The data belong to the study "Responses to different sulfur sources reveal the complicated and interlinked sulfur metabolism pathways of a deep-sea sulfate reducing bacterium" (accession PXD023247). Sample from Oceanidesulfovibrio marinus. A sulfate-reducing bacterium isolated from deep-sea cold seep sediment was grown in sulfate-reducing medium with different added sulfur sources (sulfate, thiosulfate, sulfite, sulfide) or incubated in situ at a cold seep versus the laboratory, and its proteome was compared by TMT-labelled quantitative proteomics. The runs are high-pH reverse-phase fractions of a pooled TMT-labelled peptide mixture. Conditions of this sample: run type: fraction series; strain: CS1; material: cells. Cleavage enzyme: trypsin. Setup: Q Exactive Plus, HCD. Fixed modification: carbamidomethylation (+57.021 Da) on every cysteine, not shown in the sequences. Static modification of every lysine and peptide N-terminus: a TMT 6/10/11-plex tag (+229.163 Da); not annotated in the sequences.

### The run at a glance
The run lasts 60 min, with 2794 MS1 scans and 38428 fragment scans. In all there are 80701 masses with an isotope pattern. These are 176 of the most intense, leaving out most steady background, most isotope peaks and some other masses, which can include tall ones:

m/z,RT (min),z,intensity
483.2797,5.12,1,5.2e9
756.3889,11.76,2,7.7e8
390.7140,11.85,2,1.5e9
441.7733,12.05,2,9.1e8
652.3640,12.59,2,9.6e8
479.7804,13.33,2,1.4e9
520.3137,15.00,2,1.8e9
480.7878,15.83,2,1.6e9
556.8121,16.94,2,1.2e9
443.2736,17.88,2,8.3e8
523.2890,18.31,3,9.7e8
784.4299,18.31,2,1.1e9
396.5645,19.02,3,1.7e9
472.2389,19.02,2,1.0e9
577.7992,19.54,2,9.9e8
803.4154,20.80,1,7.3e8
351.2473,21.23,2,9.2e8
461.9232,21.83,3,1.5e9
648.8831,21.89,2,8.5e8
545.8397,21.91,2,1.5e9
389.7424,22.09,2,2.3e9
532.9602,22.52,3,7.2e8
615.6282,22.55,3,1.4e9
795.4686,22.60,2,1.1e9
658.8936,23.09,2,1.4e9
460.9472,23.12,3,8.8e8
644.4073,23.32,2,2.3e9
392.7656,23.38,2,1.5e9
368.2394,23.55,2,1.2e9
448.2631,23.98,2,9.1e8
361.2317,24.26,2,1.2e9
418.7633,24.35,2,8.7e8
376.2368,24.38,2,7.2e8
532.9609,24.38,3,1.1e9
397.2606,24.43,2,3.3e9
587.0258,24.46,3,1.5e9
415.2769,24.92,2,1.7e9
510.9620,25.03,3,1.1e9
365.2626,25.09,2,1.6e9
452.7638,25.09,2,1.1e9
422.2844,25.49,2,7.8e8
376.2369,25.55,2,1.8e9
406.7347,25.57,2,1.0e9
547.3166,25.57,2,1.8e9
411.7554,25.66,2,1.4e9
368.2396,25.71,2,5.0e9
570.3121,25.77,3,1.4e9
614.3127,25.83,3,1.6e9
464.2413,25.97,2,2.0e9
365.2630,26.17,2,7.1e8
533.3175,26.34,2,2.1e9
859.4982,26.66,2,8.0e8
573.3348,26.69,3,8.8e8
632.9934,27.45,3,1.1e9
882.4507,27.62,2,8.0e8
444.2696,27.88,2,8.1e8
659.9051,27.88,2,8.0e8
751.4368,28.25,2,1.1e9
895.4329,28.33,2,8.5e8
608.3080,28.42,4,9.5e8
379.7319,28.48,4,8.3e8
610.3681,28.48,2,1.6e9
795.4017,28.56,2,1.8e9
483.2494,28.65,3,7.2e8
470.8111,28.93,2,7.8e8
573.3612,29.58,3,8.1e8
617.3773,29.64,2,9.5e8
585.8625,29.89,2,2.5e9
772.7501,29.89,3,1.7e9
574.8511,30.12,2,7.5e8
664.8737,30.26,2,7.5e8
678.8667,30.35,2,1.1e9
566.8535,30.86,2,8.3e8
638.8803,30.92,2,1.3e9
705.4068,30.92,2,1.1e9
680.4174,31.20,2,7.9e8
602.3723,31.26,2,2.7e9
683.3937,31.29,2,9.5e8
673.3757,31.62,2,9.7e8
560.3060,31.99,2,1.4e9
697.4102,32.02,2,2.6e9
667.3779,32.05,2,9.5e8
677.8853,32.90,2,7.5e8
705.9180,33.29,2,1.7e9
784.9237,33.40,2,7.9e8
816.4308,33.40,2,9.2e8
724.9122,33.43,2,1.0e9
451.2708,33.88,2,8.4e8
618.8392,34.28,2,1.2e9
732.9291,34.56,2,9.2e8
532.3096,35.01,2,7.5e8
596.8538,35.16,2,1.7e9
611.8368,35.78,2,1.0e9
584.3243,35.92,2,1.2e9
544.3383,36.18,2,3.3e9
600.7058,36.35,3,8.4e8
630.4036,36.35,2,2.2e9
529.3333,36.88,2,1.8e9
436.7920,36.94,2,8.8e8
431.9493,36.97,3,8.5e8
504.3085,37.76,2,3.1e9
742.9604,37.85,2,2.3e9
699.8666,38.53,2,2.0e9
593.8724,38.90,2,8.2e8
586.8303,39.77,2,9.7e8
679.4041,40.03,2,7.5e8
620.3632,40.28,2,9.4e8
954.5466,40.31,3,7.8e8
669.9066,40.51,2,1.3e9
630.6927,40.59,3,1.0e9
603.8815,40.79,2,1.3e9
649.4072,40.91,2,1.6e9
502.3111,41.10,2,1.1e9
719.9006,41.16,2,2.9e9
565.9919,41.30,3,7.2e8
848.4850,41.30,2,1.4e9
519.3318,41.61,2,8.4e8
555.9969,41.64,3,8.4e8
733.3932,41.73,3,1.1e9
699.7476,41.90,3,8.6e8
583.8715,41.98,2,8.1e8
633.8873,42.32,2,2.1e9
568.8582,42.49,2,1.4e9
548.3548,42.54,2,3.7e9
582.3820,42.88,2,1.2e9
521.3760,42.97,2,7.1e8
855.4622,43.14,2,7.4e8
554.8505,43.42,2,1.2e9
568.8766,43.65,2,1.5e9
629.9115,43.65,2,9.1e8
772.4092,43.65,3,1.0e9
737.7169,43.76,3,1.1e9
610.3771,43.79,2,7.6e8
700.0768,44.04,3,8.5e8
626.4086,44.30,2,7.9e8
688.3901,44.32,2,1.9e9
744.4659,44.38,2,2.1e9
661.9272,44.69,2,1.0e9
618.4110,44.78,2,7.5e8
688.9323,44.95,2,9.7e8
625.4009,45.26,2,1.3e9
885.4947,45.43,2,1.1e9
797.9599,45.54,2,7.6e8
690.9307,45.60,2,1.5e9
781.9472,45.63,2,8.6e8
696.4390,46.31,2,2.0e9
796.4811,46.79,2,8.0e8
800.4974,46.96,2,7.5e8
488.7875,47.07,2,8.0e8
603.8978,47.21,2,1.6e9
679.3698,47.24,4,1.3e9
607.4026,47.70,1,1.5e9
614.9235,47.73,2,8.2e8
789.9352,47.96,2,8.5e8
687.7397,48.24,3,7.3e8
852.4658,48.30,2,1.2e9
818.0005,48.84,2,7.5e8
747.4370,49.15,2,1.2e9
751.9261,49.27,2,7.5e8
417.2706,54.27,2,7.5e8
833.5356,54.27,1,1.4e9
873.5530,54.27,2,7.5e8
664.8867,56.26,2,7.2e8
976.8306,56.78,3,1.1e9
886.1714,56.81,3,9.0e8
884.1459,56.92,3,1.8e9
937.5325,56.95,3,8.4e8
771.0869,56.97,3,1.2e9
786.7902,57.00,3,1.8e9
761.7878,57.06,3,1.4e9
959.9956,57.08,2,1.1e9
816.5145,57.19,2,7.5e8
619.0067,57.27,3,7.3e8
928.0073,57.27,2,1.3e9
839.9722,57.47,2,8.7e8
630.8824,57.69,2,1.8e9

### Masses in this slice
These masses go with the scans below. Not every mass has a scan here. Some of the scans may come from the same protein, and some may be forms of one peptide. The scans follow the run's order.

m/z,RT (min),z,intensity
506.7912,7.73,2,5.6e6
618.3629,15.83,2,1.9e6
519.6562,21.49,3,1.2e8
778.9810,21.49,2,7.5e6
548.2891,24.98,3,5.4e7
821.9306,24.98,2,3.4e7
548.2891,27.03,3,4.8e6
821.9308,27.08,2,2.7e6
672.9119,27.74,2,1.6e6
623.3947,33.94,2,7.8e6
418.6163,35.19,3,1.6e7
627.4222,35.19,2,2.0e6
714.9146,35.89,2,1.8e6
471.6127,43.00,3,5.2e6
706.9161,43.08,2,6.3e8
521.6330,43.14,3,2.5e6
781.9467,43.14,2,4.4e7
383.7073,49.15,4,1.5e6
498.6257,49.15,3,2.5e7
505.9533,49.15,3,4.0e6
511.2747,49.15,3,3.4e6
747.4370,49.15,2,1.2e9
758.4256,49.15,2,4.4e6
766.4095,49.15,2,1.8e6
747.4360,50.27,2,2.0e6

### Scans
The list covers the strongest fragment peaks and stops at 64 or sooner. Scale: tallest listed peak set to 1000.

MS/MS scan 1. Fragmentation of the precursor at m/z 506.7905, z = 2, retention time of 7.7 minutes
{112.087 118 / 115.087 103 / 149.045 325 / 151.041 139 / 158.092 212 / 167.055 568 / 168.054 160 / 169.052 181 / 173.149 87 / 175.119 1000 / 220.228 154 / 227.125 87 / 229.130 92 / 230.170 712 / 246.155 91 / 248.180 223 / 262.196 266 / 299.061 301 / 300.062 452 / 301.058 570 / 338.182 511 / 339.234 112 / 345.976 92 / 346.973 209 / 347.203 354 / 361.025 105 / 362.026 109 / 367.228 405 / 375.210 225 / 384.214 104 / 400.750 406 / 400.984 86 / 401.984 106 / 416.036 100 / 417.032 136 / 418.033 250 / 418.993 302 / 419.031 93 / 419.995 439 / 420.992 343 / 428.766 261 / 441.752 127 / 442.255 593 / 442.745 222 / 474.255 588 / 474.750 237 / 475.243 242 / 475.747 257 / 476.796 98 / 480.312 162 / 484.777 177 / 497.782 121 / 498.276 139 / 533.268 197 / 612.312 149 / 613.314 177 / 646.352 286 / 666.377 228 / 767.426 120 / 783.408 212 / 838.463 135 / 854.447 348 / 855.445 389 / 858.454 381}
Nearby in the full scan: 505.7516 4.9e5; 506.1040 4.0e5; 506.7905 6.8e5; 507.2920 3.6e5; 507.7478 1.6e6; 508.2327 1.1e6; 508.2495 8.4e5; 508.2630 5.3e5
Labelled peaks:
| m/z | ion |
|---|---|
| 175.119 | y1 +R |
| 246.155 | y2 +A |
| 347.203 | y3 +T |
| 533.268 | y5 +GE |
| 646.352 | y6 +L |
| 367.228 | b1 +H |
| 480.312 | b2 +L |
| 666.377 | b4 +GE |
| 767.426 | b5 +T |
| 384.214 | b5++ |
| 838.463 | b6 +A |
| 158.092 | y1-NH3 |
| 229.130 | y2-NH3 |
| 375.210 | b5-H2O++ |
| 339.234 | a1 |
| 497.782 | p-H2O++ |
| 498.276 | p-NH3++ |
| 112.087 | immonium R-NH3 |
| 230.170 | cleaved tag |
Call: HLGETAR [98%]
Source protein: Cytochrome d ubiquinol oxidase subunit II (cydB, A0ABX6NI49)

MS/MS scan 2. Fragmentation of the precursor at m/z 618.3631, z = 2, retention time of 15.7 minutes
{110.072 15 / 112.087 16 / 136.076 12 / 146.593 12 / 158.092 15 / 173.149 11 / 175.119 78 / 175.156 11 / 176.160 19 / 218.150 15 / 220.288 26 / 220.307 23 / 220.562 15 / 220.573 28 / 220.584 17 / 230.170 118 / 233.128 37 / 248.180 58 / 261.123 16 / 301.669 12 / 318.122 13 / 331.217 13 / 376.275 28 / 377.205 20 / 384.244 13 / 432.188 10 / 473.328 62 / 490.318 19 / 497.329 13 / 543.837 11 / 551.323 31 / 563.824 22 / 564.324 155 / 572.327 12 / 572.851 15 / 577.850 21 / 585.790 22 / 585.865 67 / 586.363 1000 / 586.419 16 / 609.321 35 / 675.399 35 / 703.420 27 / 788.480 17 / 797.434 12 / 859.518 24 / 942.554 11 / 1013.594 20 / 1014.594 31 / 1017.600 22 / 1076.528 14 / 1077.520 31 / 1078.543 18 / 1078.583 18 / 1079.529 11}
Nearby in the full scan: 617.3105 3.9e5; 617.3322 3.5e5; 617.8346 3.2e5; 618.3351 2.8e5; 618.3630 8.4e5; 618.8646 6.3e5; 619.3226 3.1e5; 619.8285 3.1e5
Labelled peaks:
| m/z | ion |
|---|---|
| 376.275 | y1 +K |
| 490.318 | y2 +N |
| 675.399 | y4 +GQ |
| 788.480 | y5 +L |
| 859.518 | y6 +A |
| 377.205 | b1 +M(ox) |
| 384.244 | b2-CH4SO |
| 497.329 | b3-CH4SO |
| 586.363 | p-CH4SO++ |
| 230.170 | cleaved tag |
Call: M(ox)ALGQNK [90%]
Source protein: Cytochrome d ubiquinol oxidase subunit II (cydB, A0ABX6NI49)

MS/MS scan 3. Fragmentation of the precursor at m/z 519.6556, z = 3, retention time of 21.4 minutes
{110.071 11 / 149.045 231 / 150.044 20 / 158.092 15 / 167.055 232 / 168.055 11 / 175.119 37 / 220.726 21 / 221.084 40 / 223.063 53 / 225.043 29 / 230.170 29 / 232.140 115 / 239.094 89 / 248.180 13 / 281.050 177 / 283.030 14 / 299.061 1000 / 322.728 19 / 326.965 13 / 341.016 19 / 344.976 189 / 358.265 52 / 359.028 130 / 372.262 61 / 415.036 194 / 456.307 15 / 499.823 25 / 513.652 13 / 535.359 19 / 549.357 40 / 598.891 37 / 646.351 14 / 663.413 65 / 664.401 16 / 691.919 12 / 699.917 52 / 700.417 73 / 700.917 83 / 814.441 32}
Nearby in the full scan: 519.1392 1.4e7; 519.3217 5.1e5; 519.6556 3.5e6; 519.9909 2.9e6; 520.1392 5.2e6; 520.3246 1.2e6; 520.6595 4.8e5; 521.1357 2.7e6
Labelled peaks:
| m/z | ion |
|---|---|
| 175.119 | y1 +R |
| 232.140 | y2 +G |
| 646.351 | y6 |
| 814.441 | y8 +PA |
| 322.728 | b2++ +GK |
| 372.262 | b3++ +V |
| 456.307 | b5++ +PA |
| 499.823 | b6++ +S |
| 549.357 | b7++ +V |
| 598.891 | b8++ +V |
| 663.413 | b9++ +E |
| 691.919 | b10++ +G |
| 158.092 | y1-NH3 |
| 513.652 | p-H2O+++ |
| 230.170 | cleaved tag |
Call: GKVPASVVEGR [99%]
Source protein: Trigger factor (tig, A0A6P1ZGE1)

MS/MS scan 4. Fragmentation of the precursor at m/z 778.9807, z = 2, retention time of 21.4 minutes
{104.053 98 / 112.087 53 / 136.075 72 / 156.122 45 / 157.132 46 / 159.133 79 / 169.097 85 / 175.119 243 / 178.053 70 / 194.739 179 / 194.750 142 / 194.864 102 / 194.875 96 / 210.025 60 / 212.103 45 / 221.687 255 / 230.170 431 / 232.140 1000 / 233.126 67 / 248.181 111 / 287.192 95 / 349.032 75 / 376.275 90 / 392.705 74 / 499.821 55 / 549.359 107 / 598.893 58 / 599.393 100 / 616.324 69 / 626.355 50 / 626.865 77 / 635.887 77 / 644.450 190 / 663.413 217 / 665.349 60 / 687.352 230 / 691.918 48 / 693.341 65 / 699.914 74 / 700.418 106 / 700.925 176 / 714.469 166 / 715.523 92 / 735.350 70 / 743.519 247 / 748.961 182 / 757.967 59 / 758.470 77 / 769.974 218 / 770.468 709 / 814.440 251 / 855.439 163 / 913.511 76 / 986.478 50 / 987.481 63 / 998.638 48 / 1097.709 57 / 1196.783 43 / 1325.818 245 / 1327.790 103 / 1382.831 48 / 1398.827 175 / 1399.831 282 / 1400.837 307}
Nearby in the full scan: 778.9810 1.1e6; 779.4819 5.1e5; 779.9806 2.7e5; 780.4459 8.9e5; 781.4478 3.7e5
The same neutral mass as scan 3, at another charge and at about the same time. The peaks in common include that scan's b6++, b7++, b8++, b9++, b10++, y1, y2 and y8.
Labelled peaks:
| m/z | ion |
|---|---|
| 175.119 | y1 +R |
| 232.140 | y2 +G |
| 814.440 | y8 |
| 913.511 | y9 +V |
| 635.887 | y10++ +K |
| 287.192 | b1 +G |
| 644.450 | b2 +K |
| 743.519 | b3 +V |
| 998.638 | b6 +PAS |
| 499.821 | b6++ |
| 1097.709 | b7 +V |
| 549.359 | b7++ |
| 1196.783 | b8 +V |
| 598.893 | b8++ |
| 1325.818 | b9 +E |
| 663.413 | b9++ |
| 1382.831 | b10 +G |
| 691.918 | b10++ |
| 715.523 | a3 |
| 769.974 | p-H2O++ |
| 770.468 | p-NH3++ |
| 169.097 | internal-PA |
| 112.087 | immonium R-NH3 |
| 230.170 | cleaved tag |
Call: GKVPASVVEGR [99%]
Source protein: Trigger factor (tig, A0A6P1ZGE1)

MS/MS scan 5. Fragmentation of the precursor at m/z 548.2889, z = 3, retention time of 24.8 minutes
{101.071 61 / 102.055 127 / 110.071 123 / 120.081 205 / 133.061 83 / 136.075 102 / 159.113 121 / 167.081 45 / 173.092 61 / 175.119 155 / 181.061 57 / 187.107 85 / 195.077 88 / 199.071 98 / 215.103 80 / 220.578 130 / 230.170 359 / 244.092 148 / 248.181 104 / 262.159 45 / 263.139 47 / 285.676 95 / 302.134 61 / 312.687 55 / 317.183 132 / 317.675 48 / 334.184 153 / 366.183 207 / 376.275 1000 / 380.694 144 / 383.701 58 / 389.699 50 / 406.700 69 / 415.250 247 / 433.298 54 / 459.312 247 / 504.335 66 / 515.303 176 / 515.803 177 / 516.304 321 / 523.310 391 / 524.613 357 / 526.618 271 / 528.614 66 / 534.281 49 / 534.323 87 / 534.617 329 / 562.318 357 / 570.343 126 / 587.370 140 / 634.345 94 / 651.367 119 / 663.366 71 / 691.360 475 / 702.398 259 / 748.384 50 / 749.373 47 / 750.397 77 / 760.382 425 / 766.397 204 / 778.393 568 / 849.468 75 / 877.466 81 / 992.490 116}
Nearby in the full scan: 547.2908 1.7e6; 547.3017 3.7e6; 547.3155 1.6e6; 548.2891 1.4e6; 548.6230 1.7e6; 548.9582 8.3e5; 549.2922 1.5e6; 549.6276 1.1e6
Labelled peaks:
| m/z | ion |
|---|---|
| 376.275 | y1 +K |
| 523.310 | y2 +M(ox) |
| 262.159 | y2++ |
| 651.367 | y3 +Q |
| 766.397 | y4 +D |
| 383.701 | y4++ |
| 415.250 | b3 +AGG |
| 562.318 | b4 +F |
| 691.360 | b5 +E |
| 778.393 | b6 +S |
| 877.466 | b7 +V |
| 992.490 | b8 +D |
| 459.312 | y2-CH4SO |
| 587.370 | y3-CH4SO |
| 634.345 | y3-NH3 |
| 317.675 | y3-NH3++ |
| 702.398 | y4-CH4SO |
| 748.384 | y4-H2O |
| 749.373 | y4-NH3 |
| 760.382 | b6-H2O |
| 534.323 | a4 |
| 663.366 | a5 |
| 750.397 | a6 |
| 849.468 | a7 |
| 159.113 | internal-SV-CO |
| 187.107 | internal-SV |
| 215.103 | internal-VD |
| 244.092 | internal-DQ |
| 302.134 | internal-SVD |
| 101.071 | immonium Q |
| 102.055 | immonium E |
| 120.081 | immonium F |
| 230.170 | cleaved tag |
Call: AGGFESVDQM(ox)K [99%]
Source protein: Trigger factor (tig, A0A6P1ZGE1)

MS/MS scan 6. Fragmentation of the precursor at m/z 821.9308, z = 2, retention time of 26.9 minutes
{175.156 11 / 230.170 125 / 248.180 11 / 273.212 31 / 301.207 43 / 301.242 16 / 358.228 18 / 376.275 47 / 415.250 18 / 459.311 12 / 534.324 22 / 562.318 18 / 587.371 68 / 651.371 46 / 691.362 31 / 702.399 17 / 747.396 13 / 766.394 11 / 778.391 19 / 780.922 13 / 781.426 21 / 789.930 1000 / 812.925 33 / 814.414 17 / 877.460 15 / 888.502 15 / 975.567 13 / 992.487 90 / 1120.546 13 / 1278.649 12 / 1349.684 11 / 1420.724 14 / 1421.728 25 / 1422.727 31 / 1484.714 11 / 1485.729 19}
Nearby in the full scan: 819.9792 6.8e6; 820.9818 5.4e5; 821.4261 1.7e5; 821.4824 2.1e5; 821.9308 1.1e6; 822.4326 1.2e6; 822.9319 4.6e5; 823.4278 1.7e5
Same neutral mass as scan 5, at another charge, but 2 min later. Shared peaks include that scan's b4, b5, b6, b7, b8, y1, y3 and y4.
Labelled peaks:
| m/z | ion |
|---|---|
| 376.275 | y1 +K |
| 651.371 | y3 +QM(ox) |
| 766.394 | y4 +D |
| 301.207 | b1 +A |
| 358.228 | b2 +G |
| 415.250 | b3 +G |
| 562.318 | b4 +F |
| 691.362 | b5 +E |
| 778.391 | b6 +S |
| 877.460 | b7 +V |
| 992.487 | b8 +D |
| 1120.546 | b9 +Q |
| 459.311 | y2-CH4SO |
| 587.371 | y3-CH4SO |
| 702.399 | y4-CH4SO |
| 888.502 | y6-CH4SO |
| 1278.649 | y10-CH4SO |
| 273.212 | a1 |
| 534.324 | a4 |
| 789.930 | p-CH4SO++ |
| 812.925 | p-H2O++ |
| 230.170 | cleaved tag |
Call: AGGFESVDQM(ox)K [99%]
Source protein: Trigger factor (tig, A0A6P1ZGE1)

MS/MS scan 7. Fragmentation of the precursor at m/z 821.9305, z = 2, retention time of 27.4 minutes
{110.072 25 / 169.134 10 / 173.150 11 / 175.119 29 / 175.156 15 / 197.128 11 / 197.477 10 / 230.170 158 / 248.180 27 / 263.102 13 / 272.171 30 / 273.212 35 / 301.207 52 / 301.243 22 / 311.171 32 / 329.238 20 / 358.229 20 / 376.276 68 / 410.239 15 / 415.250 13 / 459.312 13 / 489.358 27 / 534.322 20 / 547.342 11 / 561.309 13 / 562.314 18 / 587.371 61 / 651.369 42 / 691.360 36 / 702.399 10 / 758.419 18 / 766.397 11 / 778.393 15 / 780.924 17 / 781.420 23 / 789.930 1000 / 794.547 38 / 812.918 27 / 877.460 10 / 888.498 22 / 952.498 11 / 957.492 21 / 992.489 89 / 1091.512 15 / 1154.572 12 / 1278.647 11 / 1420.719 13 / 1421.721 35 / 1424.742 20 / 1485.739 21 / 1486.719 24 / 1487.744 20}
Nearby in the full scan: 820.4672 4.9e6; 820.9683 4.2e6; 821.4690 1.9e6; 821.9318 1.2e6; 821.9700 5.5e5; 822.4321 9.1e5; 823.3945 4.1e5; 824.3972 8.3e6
The same precursor as scan 6. Recurring here: scan 6's b4, b5, b6, b7, b8, y1, y3 and y4.
Labelled peaks:
| m/z | ion |
|---|---|
| 376.276 | y1 +K |
| 651.369 | y3 +QM(ox) |
| 766.397 | y4 +D |
| 952.498 | y6 +SV |
| 301.207 | b1 +A |
| 358.229 | b2 +G |
| 415.250 | b3 +G |
| 562.314 | b4 +F |
| 691.360 | b5 +E |
| 778.393 | b6 +S |
| 877.460 | b7 +V |
| 992.489 | b8 +D |
| 459.312 | y2-CH4SO |
| 587.371 | y3-CH4SO |
| 702.399 | y4-CH4SO |
| 888.498 | y6-CH4SO |
| 1278.647 | y10-CH4SO |
| 273.212 | a1 |
| 534.322 | a4 |
| 789.930 | p-CH4SO++ |
| 812.918 | p-H2O++ |
| 230.170 | cleaved tag |
Call: AGGFESVDQM(ox)K [99%]
Source protein: Trigger factor (tig, A0A6P1ZGE1)

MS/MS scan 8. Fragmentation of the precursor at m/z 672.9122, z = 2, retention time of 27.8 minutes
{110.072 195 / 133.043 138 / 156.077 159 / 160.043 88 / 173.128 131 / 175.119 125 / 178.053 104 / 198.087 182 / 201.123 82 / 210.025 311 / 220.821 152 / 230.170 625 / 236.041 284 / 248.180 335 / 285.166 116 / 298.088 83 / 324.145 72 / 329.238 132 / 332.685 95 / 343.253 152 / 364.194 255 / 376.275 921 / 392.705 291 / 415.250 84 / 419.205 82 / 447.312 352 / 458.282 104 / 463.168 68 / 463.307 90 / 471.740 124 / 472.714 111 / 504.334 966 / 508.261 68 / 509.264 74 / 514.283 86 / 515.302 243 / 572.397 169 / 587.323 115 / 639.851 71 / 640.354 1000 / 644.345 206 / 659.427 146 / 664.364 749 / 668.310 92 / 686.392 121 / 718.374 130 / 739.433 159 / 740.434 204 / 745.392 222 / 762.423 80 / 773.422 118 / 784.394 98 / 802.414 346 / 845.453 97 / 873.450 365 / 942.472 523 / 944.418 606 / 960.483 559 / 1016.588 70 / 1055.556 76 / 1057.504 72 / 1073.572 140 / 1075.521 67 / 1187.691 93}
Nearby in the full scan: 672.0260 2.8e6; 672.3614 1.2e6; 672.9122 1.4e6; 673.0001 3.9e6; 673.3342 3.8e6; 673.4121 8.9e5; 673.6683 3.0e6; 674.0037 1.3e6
Labelled peaks:
| m/z | ion |
|---|---|
| 376.275 | y1 +K |
| 572.397 | y3 +PV |
| 659.427 | y4 +S |
| 1016.588 | y7 +EEV |
| 329.238 | b1 +V |
| 458.282 | b2 +E |
| 587.323 | b3 +E |
| 686.392 | b4 +V |
| 773.422 | b5 +S |
| 230.170 | cleaved tag |
Call: VEEVSPVK [90%]
Source protein: Trigger factor (tig, A0A6P1ZGE1)

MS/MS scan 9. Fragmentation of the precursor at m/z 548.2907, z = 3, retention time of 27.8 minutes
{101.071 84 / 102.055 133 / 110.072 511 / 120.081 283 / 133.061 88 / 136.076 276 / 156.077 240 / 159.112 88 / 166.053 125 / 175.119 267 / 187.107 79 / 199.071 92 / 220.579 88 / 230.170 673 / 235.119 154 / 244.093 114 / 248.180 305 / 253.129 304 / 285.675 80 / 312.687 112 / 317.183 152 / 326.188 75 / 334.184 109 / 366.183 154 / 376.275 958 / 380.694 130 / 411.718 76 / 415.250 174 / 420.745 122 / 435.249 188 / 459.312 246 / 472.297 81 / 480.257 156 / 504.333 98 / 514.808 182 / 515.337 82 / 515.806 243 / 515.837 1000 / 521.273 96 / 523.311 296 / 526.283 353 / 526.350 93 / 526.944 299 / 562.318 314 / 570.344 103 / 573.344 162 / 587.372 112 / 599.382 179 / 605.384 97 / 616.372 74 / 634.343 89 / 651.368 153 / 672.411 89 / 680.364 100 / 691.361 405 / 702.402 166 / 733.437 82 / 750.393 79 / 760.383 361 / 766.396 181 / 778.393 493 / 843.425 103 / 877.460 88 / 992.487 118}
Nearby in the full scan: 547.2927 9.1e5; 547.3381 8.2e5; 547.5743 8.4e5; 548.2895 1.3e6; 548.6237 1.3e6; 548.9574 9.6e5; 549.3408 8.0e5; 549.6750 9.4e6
Same neutral mass as scan 6, in a different charge state. Shared peaks include that scan's b4, b5, b6, b7, b8, y1, y3 and y4.
Labelled peaks:
| m/z | ion |
|---|---|
| 376.275 | y1 +K |
| 523.311 | y2 +M(ox) |
| 651.368 | y3 +Q |
| 326.188 | y3++ |
| 766.396 | y4 +D |
| 415.250 | b3 +AGG |
| 562.318 | b4 +F |
| 691.361 | b5 +E |
| 778.393 | b6 +S |
| 877.460 | b7 +V |
| 992.487 | b8 +D |
| 459.312 | y2-CH4SO |
| 587.372 | y3-CH4SO |
| 634.343 | y3-NH3 |
| 702.402 | y4-CH4SO |
| 760.383 | b6-H2O |
| 750.393 | a6 |
| 101.071 | immonium Q |
| 102.055 | immonium E |
| 120.081 | immonium F |
| 230.170 | cleaved tag |
Call: AGGFESVDQM(ox)K [99%]
Source protein: Trigger factor (tig, A0A6P1ZGE1)

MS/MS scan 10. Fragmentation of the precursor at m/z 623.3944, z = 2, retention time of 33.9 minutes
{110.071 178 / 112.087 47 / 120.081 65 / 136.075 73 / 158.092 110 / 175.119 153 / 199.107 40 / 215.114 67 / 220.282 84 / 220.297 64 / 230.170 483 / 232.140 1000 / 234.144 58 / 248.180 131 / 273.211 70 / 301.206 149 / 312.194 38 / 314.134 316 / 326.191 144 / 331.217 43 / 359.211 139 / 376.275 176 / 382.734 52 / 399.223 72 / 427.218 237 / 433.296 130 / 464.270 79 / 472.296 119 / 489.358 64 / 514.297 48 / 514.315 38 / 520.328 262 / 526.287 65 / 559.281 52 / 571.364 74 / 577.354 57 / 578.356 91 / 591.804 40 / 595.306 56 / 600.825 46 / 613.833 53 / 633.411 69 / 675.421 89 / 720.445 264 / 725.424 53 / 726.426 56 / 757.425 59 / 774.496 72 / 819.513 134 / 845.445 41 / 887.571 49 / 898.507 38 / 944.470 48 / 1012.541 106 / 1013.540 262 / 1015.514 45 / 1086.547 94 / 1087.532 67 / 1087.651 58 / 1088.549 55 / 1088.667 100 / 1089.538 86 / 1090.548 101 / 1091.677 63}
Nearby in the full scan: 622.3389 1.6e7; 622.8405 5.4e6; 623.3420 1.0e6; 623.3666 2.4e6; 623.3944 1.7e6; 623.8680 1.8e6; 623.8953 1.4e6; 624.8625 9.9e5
Labelled peaks:
| m/z | ion |
|---|---|
| 376.275 | y1 +K |
| 489.358 | y2 +L |
| 675.421 | y4 +GE |
| 774.496 | y5 +V |
| 887.571 | y6 +I |
| 359.211 | b1 +E |
| 472.296 | b2 +I |
| 571.364 | b3 +V |
| 757.425 | b5 +GE |
| 331.217 | a1 |
| 230.170 | cleaved tag |
Call: EIVGELK [65%]
Source protein: Trigger factor (tig, A0A6P1ZGE1), if the peptide is right

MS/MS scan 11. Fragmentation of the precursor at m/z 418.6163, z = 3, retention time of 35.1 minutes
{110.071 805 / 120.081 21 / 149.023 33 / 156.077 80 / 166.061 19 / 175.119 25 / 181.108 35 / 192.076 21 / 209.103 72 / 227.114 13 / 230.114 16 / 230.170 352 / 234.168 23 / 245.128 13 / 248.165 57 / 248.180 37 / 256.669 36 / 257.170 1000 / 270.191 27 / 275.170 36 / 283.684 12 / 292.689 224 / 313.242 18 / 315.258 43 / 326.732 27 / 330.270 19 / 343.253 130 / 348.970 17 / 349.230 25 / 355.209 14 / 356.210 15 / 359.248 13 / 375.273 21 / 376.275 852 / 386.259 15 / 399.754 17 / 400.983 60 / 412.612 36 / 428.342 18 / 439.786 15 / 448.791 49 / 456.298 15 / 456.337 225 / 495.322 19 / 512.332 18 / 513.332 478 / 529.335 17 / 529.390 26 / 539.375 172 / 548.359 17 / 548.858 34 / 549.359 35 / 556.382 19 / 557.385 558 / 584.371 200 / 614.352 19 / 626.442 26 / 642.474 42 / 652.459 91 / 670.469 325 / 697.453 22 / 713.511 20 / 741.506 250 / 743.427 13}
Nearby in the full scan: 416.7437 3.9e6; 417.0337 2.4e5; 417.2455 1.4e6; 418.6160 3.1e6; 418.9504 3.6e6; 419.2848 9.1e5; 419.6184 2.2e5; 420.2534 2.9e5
Labelled peaks:
| m/z | ion |
|---|---|
| 376.275 | y1 +K |
| 513.332 | y2 +H |
| 257.170 | y2++ |
| 584.371 | y3 +A |
| 292.689 | y3++ |
| 697.453 | y4 +L |
| 349.230 | y4++ |
| 399.754 | y5++ +T |
| 456.298 | y6++ +L |
| 343.253 | b1 +L |
| 456.337 | b2 +L |
| 557.385 | b3 +T |
| 670.469 | b4 +L |
| 741.506 | b5 +A |
| 439.786 | b6++ +H |
| 359.248 | y1-NH3 |
| 495.322 | y2-H2O |
| 539.375 | b3-H2O |
| 652.459 | b4-H2O |
| 315.258 | a1 |
| 428.342 | a2 |
| 529.390 | a3 |
| 642.474 | a4 |
| 713.511 | a5 |
| 412.612 | p-H2O+++ |
| 181.108 | internal-AH-CO |
| 209.103 | internal-AH |
| 110.071 | immonium H |
| 230.170 | cleaved tag |
Call: LLTLAHK [99%]
Source protein: Trigger factor (tig, A0A6P1ZGE1)

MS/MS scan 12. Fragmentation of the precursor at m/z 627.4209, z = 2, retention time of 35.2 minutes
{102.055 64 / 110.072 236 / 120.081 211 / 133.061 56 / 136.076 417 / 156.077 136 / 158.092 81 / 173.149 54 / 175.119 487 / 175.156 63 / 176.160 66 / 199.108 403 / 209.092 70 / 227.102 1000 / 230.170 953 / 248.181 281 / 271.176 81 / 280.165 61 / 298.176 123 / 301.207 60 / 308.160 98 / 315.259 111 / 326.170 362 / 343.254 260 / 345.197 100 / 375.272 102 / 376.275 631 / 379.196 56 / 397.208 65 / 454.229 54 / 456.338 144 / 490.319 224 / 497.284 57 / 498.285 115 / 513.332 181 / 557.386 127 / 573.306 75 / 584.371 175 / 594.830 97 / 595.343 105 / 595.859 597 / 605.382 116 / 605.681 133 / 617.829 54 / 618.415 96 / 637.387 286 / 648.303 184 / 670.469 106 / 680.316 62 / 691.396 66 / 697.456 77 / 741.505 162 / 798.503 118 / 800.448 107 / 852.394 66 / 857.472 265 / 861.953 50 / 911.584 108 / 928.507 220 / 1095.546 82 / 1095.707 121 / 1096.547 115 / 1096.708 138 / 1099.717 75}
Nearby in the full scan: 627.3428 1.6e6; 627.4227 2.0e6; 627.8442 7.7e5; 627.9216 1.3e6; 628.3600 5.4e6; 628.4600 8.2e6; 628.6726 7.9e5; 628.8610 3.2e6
Same neutral mass as scan 11, in a different charge state and at about the same time. Shared peaks include that scan's b2, b3, b4, b5, y1, y2, y3 and y4.
Labelled peaks:
| m/z | ion |
|---|---|
| 376.275 | y1 +K |
| 513.332 | y2 +H |
| 584.371 | y3 +A |
| 697.456 | y4 +L |
| 798.503 | y5 +T |
| 911.584 | y6 +L |
| 343.254 | b1 +L |
| 456.338 | b2 +L |
| 557.386 | b3 +T |
| 670.469 | b4 +L |
| 741.505 | b5 +A |
| 315.259 | a1 |
| 618.415 | p-H2O++ |
| 110.072 | immonium H |
| 230.170 | cleaved tag |
Call: LLTLAHK [99%]
Source protein: Trigger factor (tig, A0A6P1ZGE1)

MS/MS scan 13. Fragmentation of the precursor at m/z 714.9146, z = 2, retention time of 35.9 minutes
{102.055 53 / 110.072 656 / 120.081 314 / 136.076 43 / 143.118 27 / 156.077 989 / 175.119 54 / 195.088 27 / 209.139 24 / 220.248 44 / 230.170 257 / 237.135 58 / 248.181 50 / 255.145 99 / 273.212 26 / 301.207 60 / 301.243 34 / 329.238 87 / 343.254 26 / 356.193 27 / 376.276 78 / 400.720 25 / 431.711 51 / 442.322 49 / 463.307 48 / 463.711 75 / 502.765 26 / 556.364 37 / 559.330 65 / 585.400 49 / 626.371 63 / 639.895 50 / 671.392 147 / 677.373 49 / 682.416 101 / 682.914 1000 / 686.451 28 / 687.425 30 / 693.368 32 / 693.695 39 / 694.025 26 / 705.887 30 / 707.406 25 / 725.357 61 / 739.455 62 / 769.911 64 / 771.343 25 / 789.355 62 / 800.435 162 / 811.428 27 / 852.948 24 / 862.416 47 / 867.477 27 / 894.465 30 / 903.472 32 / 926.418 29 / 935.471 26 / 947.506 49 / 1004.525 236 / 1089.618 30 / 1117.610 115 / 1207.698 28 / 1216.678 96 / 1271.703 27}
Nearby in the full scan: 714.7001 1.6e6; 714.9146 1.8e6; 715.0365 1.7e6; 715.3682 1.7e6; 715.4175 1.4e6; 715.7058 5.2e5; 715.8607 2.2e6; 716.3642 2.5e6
Labelled peaks:
| m/z | ion |
|---|---|
| 376.276 | y1 +K |
| 463.307 | y2 +S |
| 626.371 | y3 +Y |
| 739.455 | y4 +L |
| 301.207 | b1 +A |
| 273.212 | a1 |
| 682.914 | p-CH4SO++ |
| 102.055 | immonium E |
| 136.076 | immonium Y |
| 230.170 | cleaved tag |
Call: AM(ox)ELLYSK [90%]
Source protein: Trigger factor (tig, A0A6P1ZGE1)

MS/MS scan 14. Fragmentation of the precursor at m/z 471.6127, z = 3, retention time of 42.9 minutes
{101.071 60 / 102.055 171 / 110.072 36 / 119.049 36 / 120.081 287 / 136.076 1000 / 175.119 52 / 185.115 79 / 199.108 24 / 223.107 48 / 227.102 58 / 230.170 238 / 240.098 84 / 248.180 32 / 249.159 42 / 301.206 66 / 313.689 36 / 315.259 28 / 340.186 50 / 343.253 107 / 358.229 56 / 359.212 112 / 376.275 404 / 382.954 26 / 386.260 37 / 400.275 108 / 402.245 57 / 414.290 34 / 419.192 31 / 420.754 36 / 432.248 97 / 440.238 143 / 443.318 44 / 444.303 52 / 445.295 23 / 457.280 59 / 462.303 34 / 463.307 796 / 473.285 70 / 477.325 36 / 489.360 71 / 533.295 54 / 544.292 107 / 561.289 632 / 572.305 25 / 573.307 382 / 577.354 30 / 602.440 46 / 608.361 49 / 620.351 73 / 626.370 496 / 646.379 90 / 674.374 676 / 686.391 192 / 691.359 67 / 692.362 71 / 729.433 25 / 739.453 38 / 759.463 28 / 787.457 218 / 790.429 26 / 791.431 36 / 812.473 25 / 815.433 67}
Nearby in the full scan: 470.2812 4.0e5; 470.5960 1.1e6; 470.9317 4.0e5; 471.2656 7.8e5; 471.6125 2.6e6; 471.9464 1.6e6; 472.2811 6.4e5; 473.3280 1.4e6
Relative to scan 13, the neutral mass is about 16.00 Da lighter. Shared peaks include scan 13's b1, y1, y2, y3 and y4.
Labelled peaks:
| m/z | ion |
|---|---|
| 376.275 | y1 +K |
| 463.307 | y2 +S |
| 626.370 | y3 +Y |
| 313.689 | y3++ |
| 739.453 | y4 +L |
| 301.206 | b1 +A |
| 432.248 | b2 +M |
| 561.289 | b3 +E |
| 674.374 | b4 +L |
| 787.457 | b5 +L |
| 445.295 | y2-H2O |
| 608.361 | y3-H2O |
| 533.295 | a3 |
| 646.379 | a4 |
| 759.463 | a5 |
| 102.055 | immonium E |
| 136.076 | immonium Y |
| 230.170 | cleaved tag |
Call: AMELLYSK [99%]
Source protein: Trigger factor (tig, A0A6P1ZGE1)

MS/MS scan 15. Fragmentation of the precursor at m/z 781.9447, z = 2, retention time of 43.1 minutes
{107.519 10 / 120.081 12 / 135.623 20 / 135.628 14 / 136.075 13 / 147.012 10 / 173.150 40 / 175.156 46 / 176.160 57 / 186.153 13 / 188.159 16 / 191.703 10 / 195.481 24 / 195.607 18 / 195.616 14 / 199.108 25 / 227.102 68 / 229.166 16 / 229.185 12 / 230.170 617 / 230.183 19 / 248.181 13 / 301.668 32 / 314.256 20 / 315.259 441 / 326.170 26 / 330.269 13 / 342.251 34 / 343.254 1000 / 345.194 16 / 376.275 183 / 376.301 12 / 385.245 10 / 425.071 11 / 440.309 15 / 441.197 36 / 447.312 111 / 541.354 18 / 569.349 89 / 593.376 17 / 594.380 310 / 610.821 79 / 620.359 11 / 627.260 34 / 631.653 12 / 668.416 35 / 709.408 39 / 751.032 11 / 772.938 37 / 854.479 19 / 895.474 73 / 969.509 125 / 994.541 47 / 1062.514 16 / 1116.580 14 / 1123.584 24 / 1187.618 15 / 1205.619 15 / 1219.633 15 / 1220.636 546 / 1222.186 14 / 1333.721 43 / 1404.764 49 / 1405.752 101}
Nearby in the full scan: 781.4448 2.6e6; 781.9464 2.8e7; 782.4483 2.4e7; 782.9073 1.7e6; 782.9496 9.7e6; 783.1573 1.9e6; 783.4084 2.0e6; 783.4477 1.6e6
Labelled peaks:
| m/z | ion |
|---|---|
| 376.275 | y1 +K |
| 447.312 | y2 +A |
| 594.380 | y3 +F |
| 709.408 | y4 +D |
| 895.474 | y6 +DA |
| 994.541 | y7 +V |
| 1123.584 | y8 +E |
| 1220.636 | y9 +P |
| 610.821 | y9++ |
| 343.254 | b1 +L |
| 440.309 | b2 +P |
| 569.349 | b3 +E |
| 668.416 | b4 +V |
| 854.479 | b6 +DA |
| 969.509 | b7 +D |
| 1116.580 | b8 +F |
| 1187.618 | b9 +A |
| 315.259 | a1 |
| 541.354 | a3 |
| 772.938 | p-H2O++ |
| 199.108 | internal-PE-CO |
| 227.102 | internal-PE |
| 326.170 | internal-PEV |
| 441.197 | internal-PEVD |
| 627.260 | internal-PEVDAD |
| 120.081 | immonium F |
| 230.170 | cleaved tag |
Call: LPEVDADFAK [99%]
Source protein: Trigger factor (tig, A0A6P1ZGE1)

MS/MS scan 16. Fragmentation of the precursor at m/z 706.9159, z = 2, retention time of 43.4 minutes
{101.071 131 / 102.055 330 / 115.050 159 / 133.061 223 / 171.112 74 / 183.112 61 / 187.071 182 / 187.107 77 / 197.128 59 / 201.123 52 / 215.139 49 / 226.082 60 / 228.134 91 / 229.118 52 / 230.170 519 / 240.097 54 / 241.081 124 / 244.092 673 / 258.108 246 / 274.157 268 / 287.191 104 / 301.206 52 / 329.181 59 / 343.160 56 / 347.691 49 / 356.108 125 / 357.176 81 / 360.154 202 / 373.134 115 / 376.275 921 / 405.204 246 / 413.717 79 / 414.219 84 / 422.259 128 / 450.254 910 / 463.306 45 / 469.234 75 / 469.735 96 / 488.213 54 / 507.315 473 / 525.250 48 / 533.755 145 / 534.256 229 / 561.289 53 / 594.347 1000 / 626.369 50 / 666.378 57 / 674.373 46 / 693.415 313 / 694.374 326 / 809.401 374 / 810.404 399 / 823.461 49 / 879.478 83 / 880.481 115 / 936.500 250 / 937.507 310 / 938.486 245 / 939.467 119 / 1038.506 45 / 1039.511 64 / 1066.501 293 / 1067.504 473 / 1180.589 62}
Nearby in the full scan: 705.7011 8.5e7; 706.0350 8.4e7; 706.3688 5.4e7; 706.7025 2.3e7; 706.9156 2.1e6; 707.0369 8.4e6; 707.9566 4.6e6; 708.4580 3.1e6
The same neutral mass as scan 14, in a different charge state and at about the same time. Shared peaks include scan 14's b1, b3, b4, y1, y2 and y3.
Labelled peaks:
| m/z | ion |
|---|---|
| 376.275 | y1 +K |
| 463.306 | y2 +S |
| 626.369 | y3 +Y |
| 301.206 | b1 +A |
| 561.289 | b3 +ME |
| 674.373 | b4 +L |
| 102.055 | immonium E |
| 230.170 | cleaved tag |
Call: AMELLYSK [90%]
Source protein: Trigger factor (tig, A0A6P1ZGE1)

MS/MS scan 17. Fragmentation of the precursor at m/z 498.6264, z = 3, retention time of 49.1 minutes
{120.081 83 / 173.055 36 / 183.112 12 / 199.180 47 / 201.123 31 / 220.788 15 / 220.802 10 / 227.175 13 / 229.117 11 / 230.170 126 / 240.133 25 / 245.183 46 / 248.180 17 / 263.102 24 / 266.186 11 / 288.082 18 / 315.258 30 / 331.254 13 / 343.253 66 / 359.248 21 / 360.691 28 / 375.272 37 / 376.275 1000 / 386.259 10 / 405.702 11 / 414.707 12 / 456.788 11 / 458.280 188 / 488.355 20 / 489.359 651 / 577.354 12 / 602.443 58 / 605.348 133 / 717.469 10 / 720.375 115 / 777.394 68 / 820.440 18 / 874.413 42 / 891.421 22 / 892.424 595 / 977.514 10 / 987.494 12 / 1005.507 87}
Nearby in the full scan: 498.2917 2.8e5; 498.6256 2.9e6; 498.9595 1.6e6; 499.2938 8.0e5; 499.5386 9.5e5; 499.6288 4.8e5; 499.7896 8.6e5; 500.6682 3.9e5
Labelled peaks:
| m/z | ion |
|---|---|
| 376.275 | y1 +K |
| 489.359 | y2 +L |
| 245.183 | y2++ |
| 602.443 | y3 +L |
| 717.469 | y4 +D |
| 343.253 | b1 +I |
| 458.280 | b2 +D |
| 605.348 | b3 +F |
| 720.375 | b4 +D |
| 777.394 | b5 +G |
| 892.424 | b6 +D |
| 1005.507 | b7 +L |
| 359.248 | y1-NH3 |
| 874.413 | b6-H2O |
| 987.494 | b7-H2O |
| 315.258 | a1 |
| 577.354 | a3 |
| 977.514 | a7 |
| 173.055 | internal-DG |
| 199.180 | internal-LL-CO |
| 201.123 | internal-DL-CO |
| 227.175 | internal-LL |
| 229.117 | internal-DL |
| 263.102 | internal-DF |
| 288.082 | internal-DGD |
| 120.081 | immonium F |
| 230.170 | cleaved tag |
Call: IDFDGDLLK [99%]
Source protein: Trigger factor (tig, A0A6P1ZGE1)

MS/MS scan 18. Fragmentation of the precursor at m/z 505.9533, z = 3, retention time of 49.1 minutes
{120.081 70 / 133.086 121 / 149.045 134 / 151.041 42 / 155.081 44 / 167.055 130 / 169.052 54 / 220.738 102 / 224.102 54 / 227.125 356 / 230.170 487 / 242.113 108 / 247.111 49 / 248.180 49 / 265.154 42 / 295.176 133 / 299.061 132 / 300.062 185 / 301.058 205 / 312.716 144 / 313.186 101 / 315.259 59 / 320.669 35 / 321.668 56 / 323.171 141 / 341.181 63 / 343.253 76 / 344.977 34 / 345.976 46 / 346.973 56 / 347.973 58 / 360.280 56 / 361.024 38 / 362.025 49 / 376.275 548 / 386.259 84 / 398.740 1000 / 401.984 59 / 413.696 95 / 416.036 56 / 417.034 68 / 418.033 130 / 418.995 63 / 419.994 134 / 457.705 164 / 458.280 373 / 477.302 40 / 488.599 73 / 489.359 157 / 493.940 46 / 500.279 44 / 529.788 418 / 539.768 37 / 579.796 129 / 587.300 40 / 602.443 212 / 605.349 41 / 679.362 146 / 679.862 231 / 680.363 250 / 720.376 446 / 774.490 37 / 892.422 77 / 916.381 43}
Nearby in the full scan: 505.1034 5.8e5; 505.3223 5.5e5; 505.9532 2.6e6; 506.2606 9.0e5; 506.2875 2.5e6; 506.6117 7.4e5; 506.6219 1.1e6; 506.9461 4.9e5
Relative to scan 17, this peptide measures about 21.98 Da heavier. Shared peaks include scan 17's b1, b2, b3, b4, y1, y2 and y3.
Labelled peaks:
| m/z | ion |
|---|---|
| 376.275 | y1 +K |
| 489.359 | y2 +L |
| 602.443 | y3 +L |
| 398.740 | y5++ +GD(na) |
| 529.788 | y7++ +FD |
| 587.300 | y8++ +D |
| 343.253 | b1 +I |
| 458.280 | b2 +D |
| 605.349 | b3 +F |
| 720.376 | b4 +D |
| 315.259 | a1 |
| 500.279 | p-NH3+++ |
| 120.081 | immonium F |
| 230.170 | cleaved tag |
Call: IDFDGDLLK with a sodium ion in place of a proton (+21.982 Da); the site is not settled [90%]
Source protein: Trigger factor (tig, A0A6P1ZGE1)

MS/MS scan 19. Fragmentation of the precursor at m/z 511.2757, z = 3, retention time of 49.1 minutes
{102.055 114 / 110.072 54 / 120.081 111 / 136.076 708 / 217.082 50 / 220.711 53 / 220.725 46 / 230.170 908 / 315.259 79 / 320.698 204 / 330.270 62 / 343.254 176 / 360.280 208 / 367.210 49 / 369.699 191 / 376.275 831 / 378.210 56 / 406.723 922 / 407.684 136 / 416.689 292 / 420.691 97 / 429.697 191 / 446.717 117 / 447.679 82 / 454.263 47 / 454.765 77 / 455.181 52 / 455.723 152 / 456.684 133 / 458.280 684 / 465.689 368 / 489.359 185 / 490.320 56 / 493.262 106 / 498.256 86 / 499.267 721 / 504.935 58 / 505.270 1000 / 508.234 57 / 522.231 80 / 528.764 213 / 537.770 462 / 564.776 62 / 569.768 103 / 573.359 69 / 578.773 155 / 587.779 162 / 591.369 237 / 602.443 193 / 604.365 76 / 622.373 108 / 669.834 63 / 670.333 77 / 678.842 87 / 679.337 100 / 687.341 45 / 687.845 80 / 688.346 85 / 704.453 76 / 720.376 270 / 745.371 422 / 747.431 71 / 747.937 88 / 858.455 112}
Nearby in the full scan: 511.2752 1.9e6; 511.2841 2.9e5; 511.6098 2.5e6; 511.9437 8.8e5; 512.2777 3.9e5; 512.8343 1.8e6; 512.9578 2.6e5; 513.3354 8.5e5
Against scan 17, the neutral mass is about 37.95 Da heavier. Recurring here: that scan's b1, b2, b4, y1, y2 and y3.
Labelled peaks:
| m/z | ion |
|---|---|
| 376.275 | y1 +K |
| 489.359 | y2 +L |
| 602.443 | y3 +L |
| 378.210 | y4++ +D(ca) |
| 406.723 | y5++ +G |
| 537.770 | y7++ +FD |
| 343.254 | b1 +I |
| 458.280 | b2 +D |
| 720.376 | b4 +FD |
| 369.699 | y4-NH3++ |
| 455.723 | y6-NH3++ |
| 528.764 | y7-H2O++ |
| 315.259 | a1 |
| 505.270 | p-H2O+++ |
| 120.081 | immonium F |
| 230.170 | cleaved tag |
Call: IDFDGDLLK with a calcium ion in place of two protons (+37.947 Da); the site is not settled [90%]
Source protein: Trigger factor (tig, A0A6P1ZGE1)

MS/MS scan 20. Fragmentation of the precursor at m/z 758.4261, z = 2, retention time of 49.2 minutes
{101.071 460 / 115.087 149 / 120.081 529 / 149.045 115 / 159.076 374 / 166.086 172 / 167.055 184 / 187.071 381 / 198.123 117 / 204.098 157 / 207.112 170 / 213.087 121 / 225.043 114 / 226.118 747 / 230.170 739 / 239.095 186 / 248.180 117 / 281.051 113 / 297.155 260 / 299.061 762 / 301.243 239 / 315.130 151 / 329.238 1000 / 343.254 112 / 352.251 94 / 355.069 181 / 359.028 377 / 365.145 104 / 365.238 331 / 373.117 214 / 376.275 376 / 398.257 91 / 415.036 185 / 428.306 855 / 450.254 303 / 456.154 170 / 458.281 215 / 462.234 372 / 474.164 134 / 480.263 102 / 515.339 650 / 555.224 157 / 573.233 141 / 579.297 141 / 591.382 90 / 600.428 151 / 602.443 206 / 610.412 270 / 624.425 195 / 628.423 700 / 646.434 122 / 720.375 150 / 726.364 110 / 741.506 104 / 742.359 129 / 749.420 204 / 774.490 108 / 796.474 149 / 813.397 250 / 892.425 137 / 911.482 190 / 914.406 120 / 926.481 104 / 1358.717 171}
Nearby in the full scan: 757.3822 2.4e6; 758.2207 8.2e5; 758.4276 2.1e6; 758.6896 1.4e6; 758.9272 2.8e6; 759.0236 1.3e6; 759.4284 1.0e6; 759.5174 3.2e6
Labelled peaks:
| m/z | ion |
|---|---|
| 376.275 | y1 +K |
| 602.443 | y3 +LL |
| 796.474 | y5 +GD(na) |
| 343.254 | b1 +I |
| 458.281 | b2 +D |
| 720.375 | b4 +FD |
| 914.406 | b6 +GD(na) |
| 749.420 | p-H2O++ |
| 120.081 | immonium F |
| 230.170 | cleaved tag |
Call: IDFDGDLLK + a sodium ion in place of a proton (+21.982 Da) (site open) [40%]
Source protein: Trigger factor (tig, A0A6P1ZGE1), if the peptide is right

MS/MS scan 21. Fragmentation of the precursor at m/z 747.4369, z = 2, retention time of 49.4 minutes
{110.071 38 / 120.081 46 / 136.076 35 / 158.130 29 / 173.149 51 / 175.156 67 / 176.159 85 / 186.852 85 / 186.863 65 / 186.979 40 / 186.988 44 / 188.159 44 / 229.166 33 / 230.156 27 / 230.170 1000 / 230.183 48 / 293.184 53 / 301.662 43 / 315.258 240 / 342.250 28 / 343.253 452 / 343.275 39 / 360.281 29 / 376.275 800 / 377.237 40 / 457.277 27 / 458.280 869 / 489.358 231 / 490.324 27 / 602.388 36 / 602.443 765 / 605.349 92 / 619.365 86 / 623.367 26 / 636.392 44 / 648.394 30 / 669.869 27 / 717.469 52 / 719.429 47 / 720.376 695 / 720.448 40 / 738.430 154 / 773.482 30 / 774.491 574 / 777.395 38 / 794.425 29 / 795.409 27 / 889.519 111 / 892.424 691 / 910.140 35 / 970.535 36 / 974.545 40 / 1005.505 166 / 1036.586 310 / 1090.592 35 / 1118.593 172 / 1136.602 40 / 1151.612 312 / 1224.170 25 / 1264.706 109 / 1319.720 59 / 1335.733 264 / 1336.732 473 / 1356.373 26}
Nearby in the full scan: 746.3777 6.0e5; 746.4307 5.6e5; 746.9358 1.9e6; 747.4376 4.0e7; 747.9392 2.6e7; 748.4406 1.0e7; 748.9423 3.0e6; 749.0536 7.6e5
Same neutral mass as scan 17, in a different charge state and at about the same time. Recurring here: that scan's b4, b5, b6, b7, y1, y2, y3 and y4.
Labelled peaks:
| m/z | ion |
|---|---|
| 376.275 | y1 +K |
| 489.358 | y2 +L |
| 602.443 | y3 +L |
| 717.469 | y4 +D |
| 774.491 | y5 +G |
| 889.519 | y6 +D |
| 1036.586 | y7 +F |
| 1151.612 | y8 +D |
| 343.253 | b1 +I |
| 458.280 | b2 +D |
| 605.349 | b3 +F |
| 720.376 | b4 +D |
| 777.395 | b5 +G |
| 892.424 | b6 +D |
| 1005.505 | b7 +L |
| 1118.593 | b8 +L |
| 315.258 | a1 |
| 1090.592 | a8 |
| 738.430 | p-H2O++ |
| 120.081 | immonium F |
| 230.170 | cleaved tag |
Call: IDFDGDLLK [99%]
Source protein: Trigger factor (tig, A0A6P1ZGE1)

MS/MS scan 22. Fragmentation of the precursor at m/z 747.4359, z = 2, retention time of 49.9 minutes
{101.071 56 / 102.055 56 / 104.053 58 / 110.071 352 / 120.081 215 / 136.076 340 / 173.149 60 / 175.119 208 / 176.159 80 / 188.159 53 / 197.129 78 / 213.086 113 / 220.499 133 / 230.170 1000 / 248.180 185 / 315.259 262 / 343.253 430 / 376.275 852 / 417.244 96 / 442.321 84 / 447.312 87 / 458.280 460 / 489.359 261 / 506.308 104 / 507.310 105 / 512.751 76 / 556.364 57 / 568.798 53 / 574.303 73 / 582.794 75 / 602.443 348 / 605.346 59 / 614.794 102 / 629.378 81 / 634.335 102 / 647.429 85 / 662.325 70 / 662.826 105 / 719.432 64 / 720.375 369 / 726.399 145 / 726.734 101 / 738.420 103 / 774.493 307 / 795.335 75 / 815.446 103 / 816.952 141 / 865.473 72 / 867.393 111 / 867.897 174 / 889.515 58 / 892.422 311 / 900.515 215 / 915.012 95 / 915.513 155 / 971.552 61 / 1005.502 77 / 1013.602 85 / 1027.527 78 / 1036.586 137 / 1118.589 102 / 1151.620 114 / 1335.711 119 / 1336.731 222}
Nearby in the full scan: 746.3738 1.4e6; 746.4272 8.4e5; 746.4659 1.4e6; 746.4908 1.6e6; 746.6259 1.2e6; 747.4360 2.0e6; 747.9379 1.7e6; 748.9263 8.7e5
Same neutral mass as scan 17, in a different charge state. Recurring here: that scan's b2, b3, b4, b6, b7, y1, y2 and y3.
Labelled peaks:
| m/z | ion |
|---|---|
| 376.275 | y1 +K |
| 489.359 | y2 +L |
| 602.443 | y3 +L |
| 774.493 | y5 +GD |
| 889.515 | y6 +D |
| 1036.586 | y7 +F |
| 1151.620 | y8 +D |
| 343.253 | b1 +I |
| 458.280 | b2 +D |
| 605.346 | b3 +F |
| 720.375 | b4 +D |
| 892.422 | b6 +GD |
| 1005.502 | b7 +L |
| 1118.589 | b8 +L |
| 315.259 | a1 |
| 738.420 | p-H2O++ |
| 120.081 | immonium F |
| 230.170 | cleaved tag |
Call: IDFDGDLLK [99%]
Source protein: Trigger factor (tig, A0A6P1ZGE1)

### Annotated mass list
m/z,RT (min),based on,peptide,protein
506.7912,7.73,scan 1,HLGETAR,cydB
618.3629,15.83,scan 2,M(ox)ALGQNK,cydB
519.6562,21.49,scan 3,GKVPASVVEGR,tig
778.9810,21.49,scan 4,GKVPASVVEGR,tig
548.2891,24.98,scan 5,AGGFESVDQM(ox)K,tig
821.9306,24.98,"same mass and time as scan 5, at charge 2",AGGFESVDQM(ox)K,tig
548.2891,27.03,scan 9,AGGFESVDQM(ox)K,tig
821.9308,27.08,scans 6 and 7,AGGFESVDQM(ox)K,tig
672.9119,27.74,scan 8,VEEVSPVK,tig
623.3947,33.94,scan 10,EIVGELK (uncertain),"tig, if the peptide is right"
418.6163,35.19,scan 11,LLTLAHK,tig
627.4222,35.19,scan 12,LLTLAHK,tig
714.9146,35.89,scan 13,AM(ox)ELLYSK,tig
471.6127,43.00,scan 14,AMELLYSK,tig
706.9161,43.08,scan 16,AMELLYSK,tig
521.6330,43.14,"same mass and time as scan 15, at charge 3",LPEVDADFAK,tig
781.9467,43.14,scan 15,LPEVDADFAK,tig
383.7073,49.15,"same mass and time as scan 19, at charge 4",IDFDGDLLK + a calcium ion in place of two protons (+37.947 Da) (site open),tig
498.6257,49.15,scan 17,IDFDGDLLK,tig
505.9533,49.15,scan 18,IDFDGDLLK with a sodium ion in place of a proton (+21.982 Da) (unlocalised),tig
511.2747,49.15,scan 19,IDFDGDLLK with a calcium ion in place of two protons (+37.947 Da) (unlocalised),tig
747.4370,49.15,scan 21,IDFDGDLLK,tig
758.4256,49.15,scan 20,"IDFDGDLLK, carrying a sodium ion in place of a proton (+21.982 Da) at an undetermined site (only a guess)","tig, if the peptide is right"
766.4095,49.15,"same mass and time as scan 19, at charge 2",IDFDGDLLK with a calcium ion in place of two protons (+37.947 Da) (unlocalised),tig
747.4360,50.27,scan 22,IDFDGDLLK,tig

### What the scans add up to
- Scans 1 and 2: 2 peptides of Cytochrome d ubiquinol oxidase subunit II (cydB, A0ABX6NI49). These scans cover residues 103-109 and 245-251 of its 338 residues.
- Scans 3, 4, 5, 6, 7, 8, 9, 11, 12, 13, 14, 15, 16, 17, 18, 19, 21 and 22: 7 peptides of Trigger factor (tig, A0A6P1ZGE1). These scans cover residues 5-12, 47-57, 90-98, 248-257, 259-269, 359-365 and 415-422 of its 451 residues. Scans 10 and 20 may belong here too.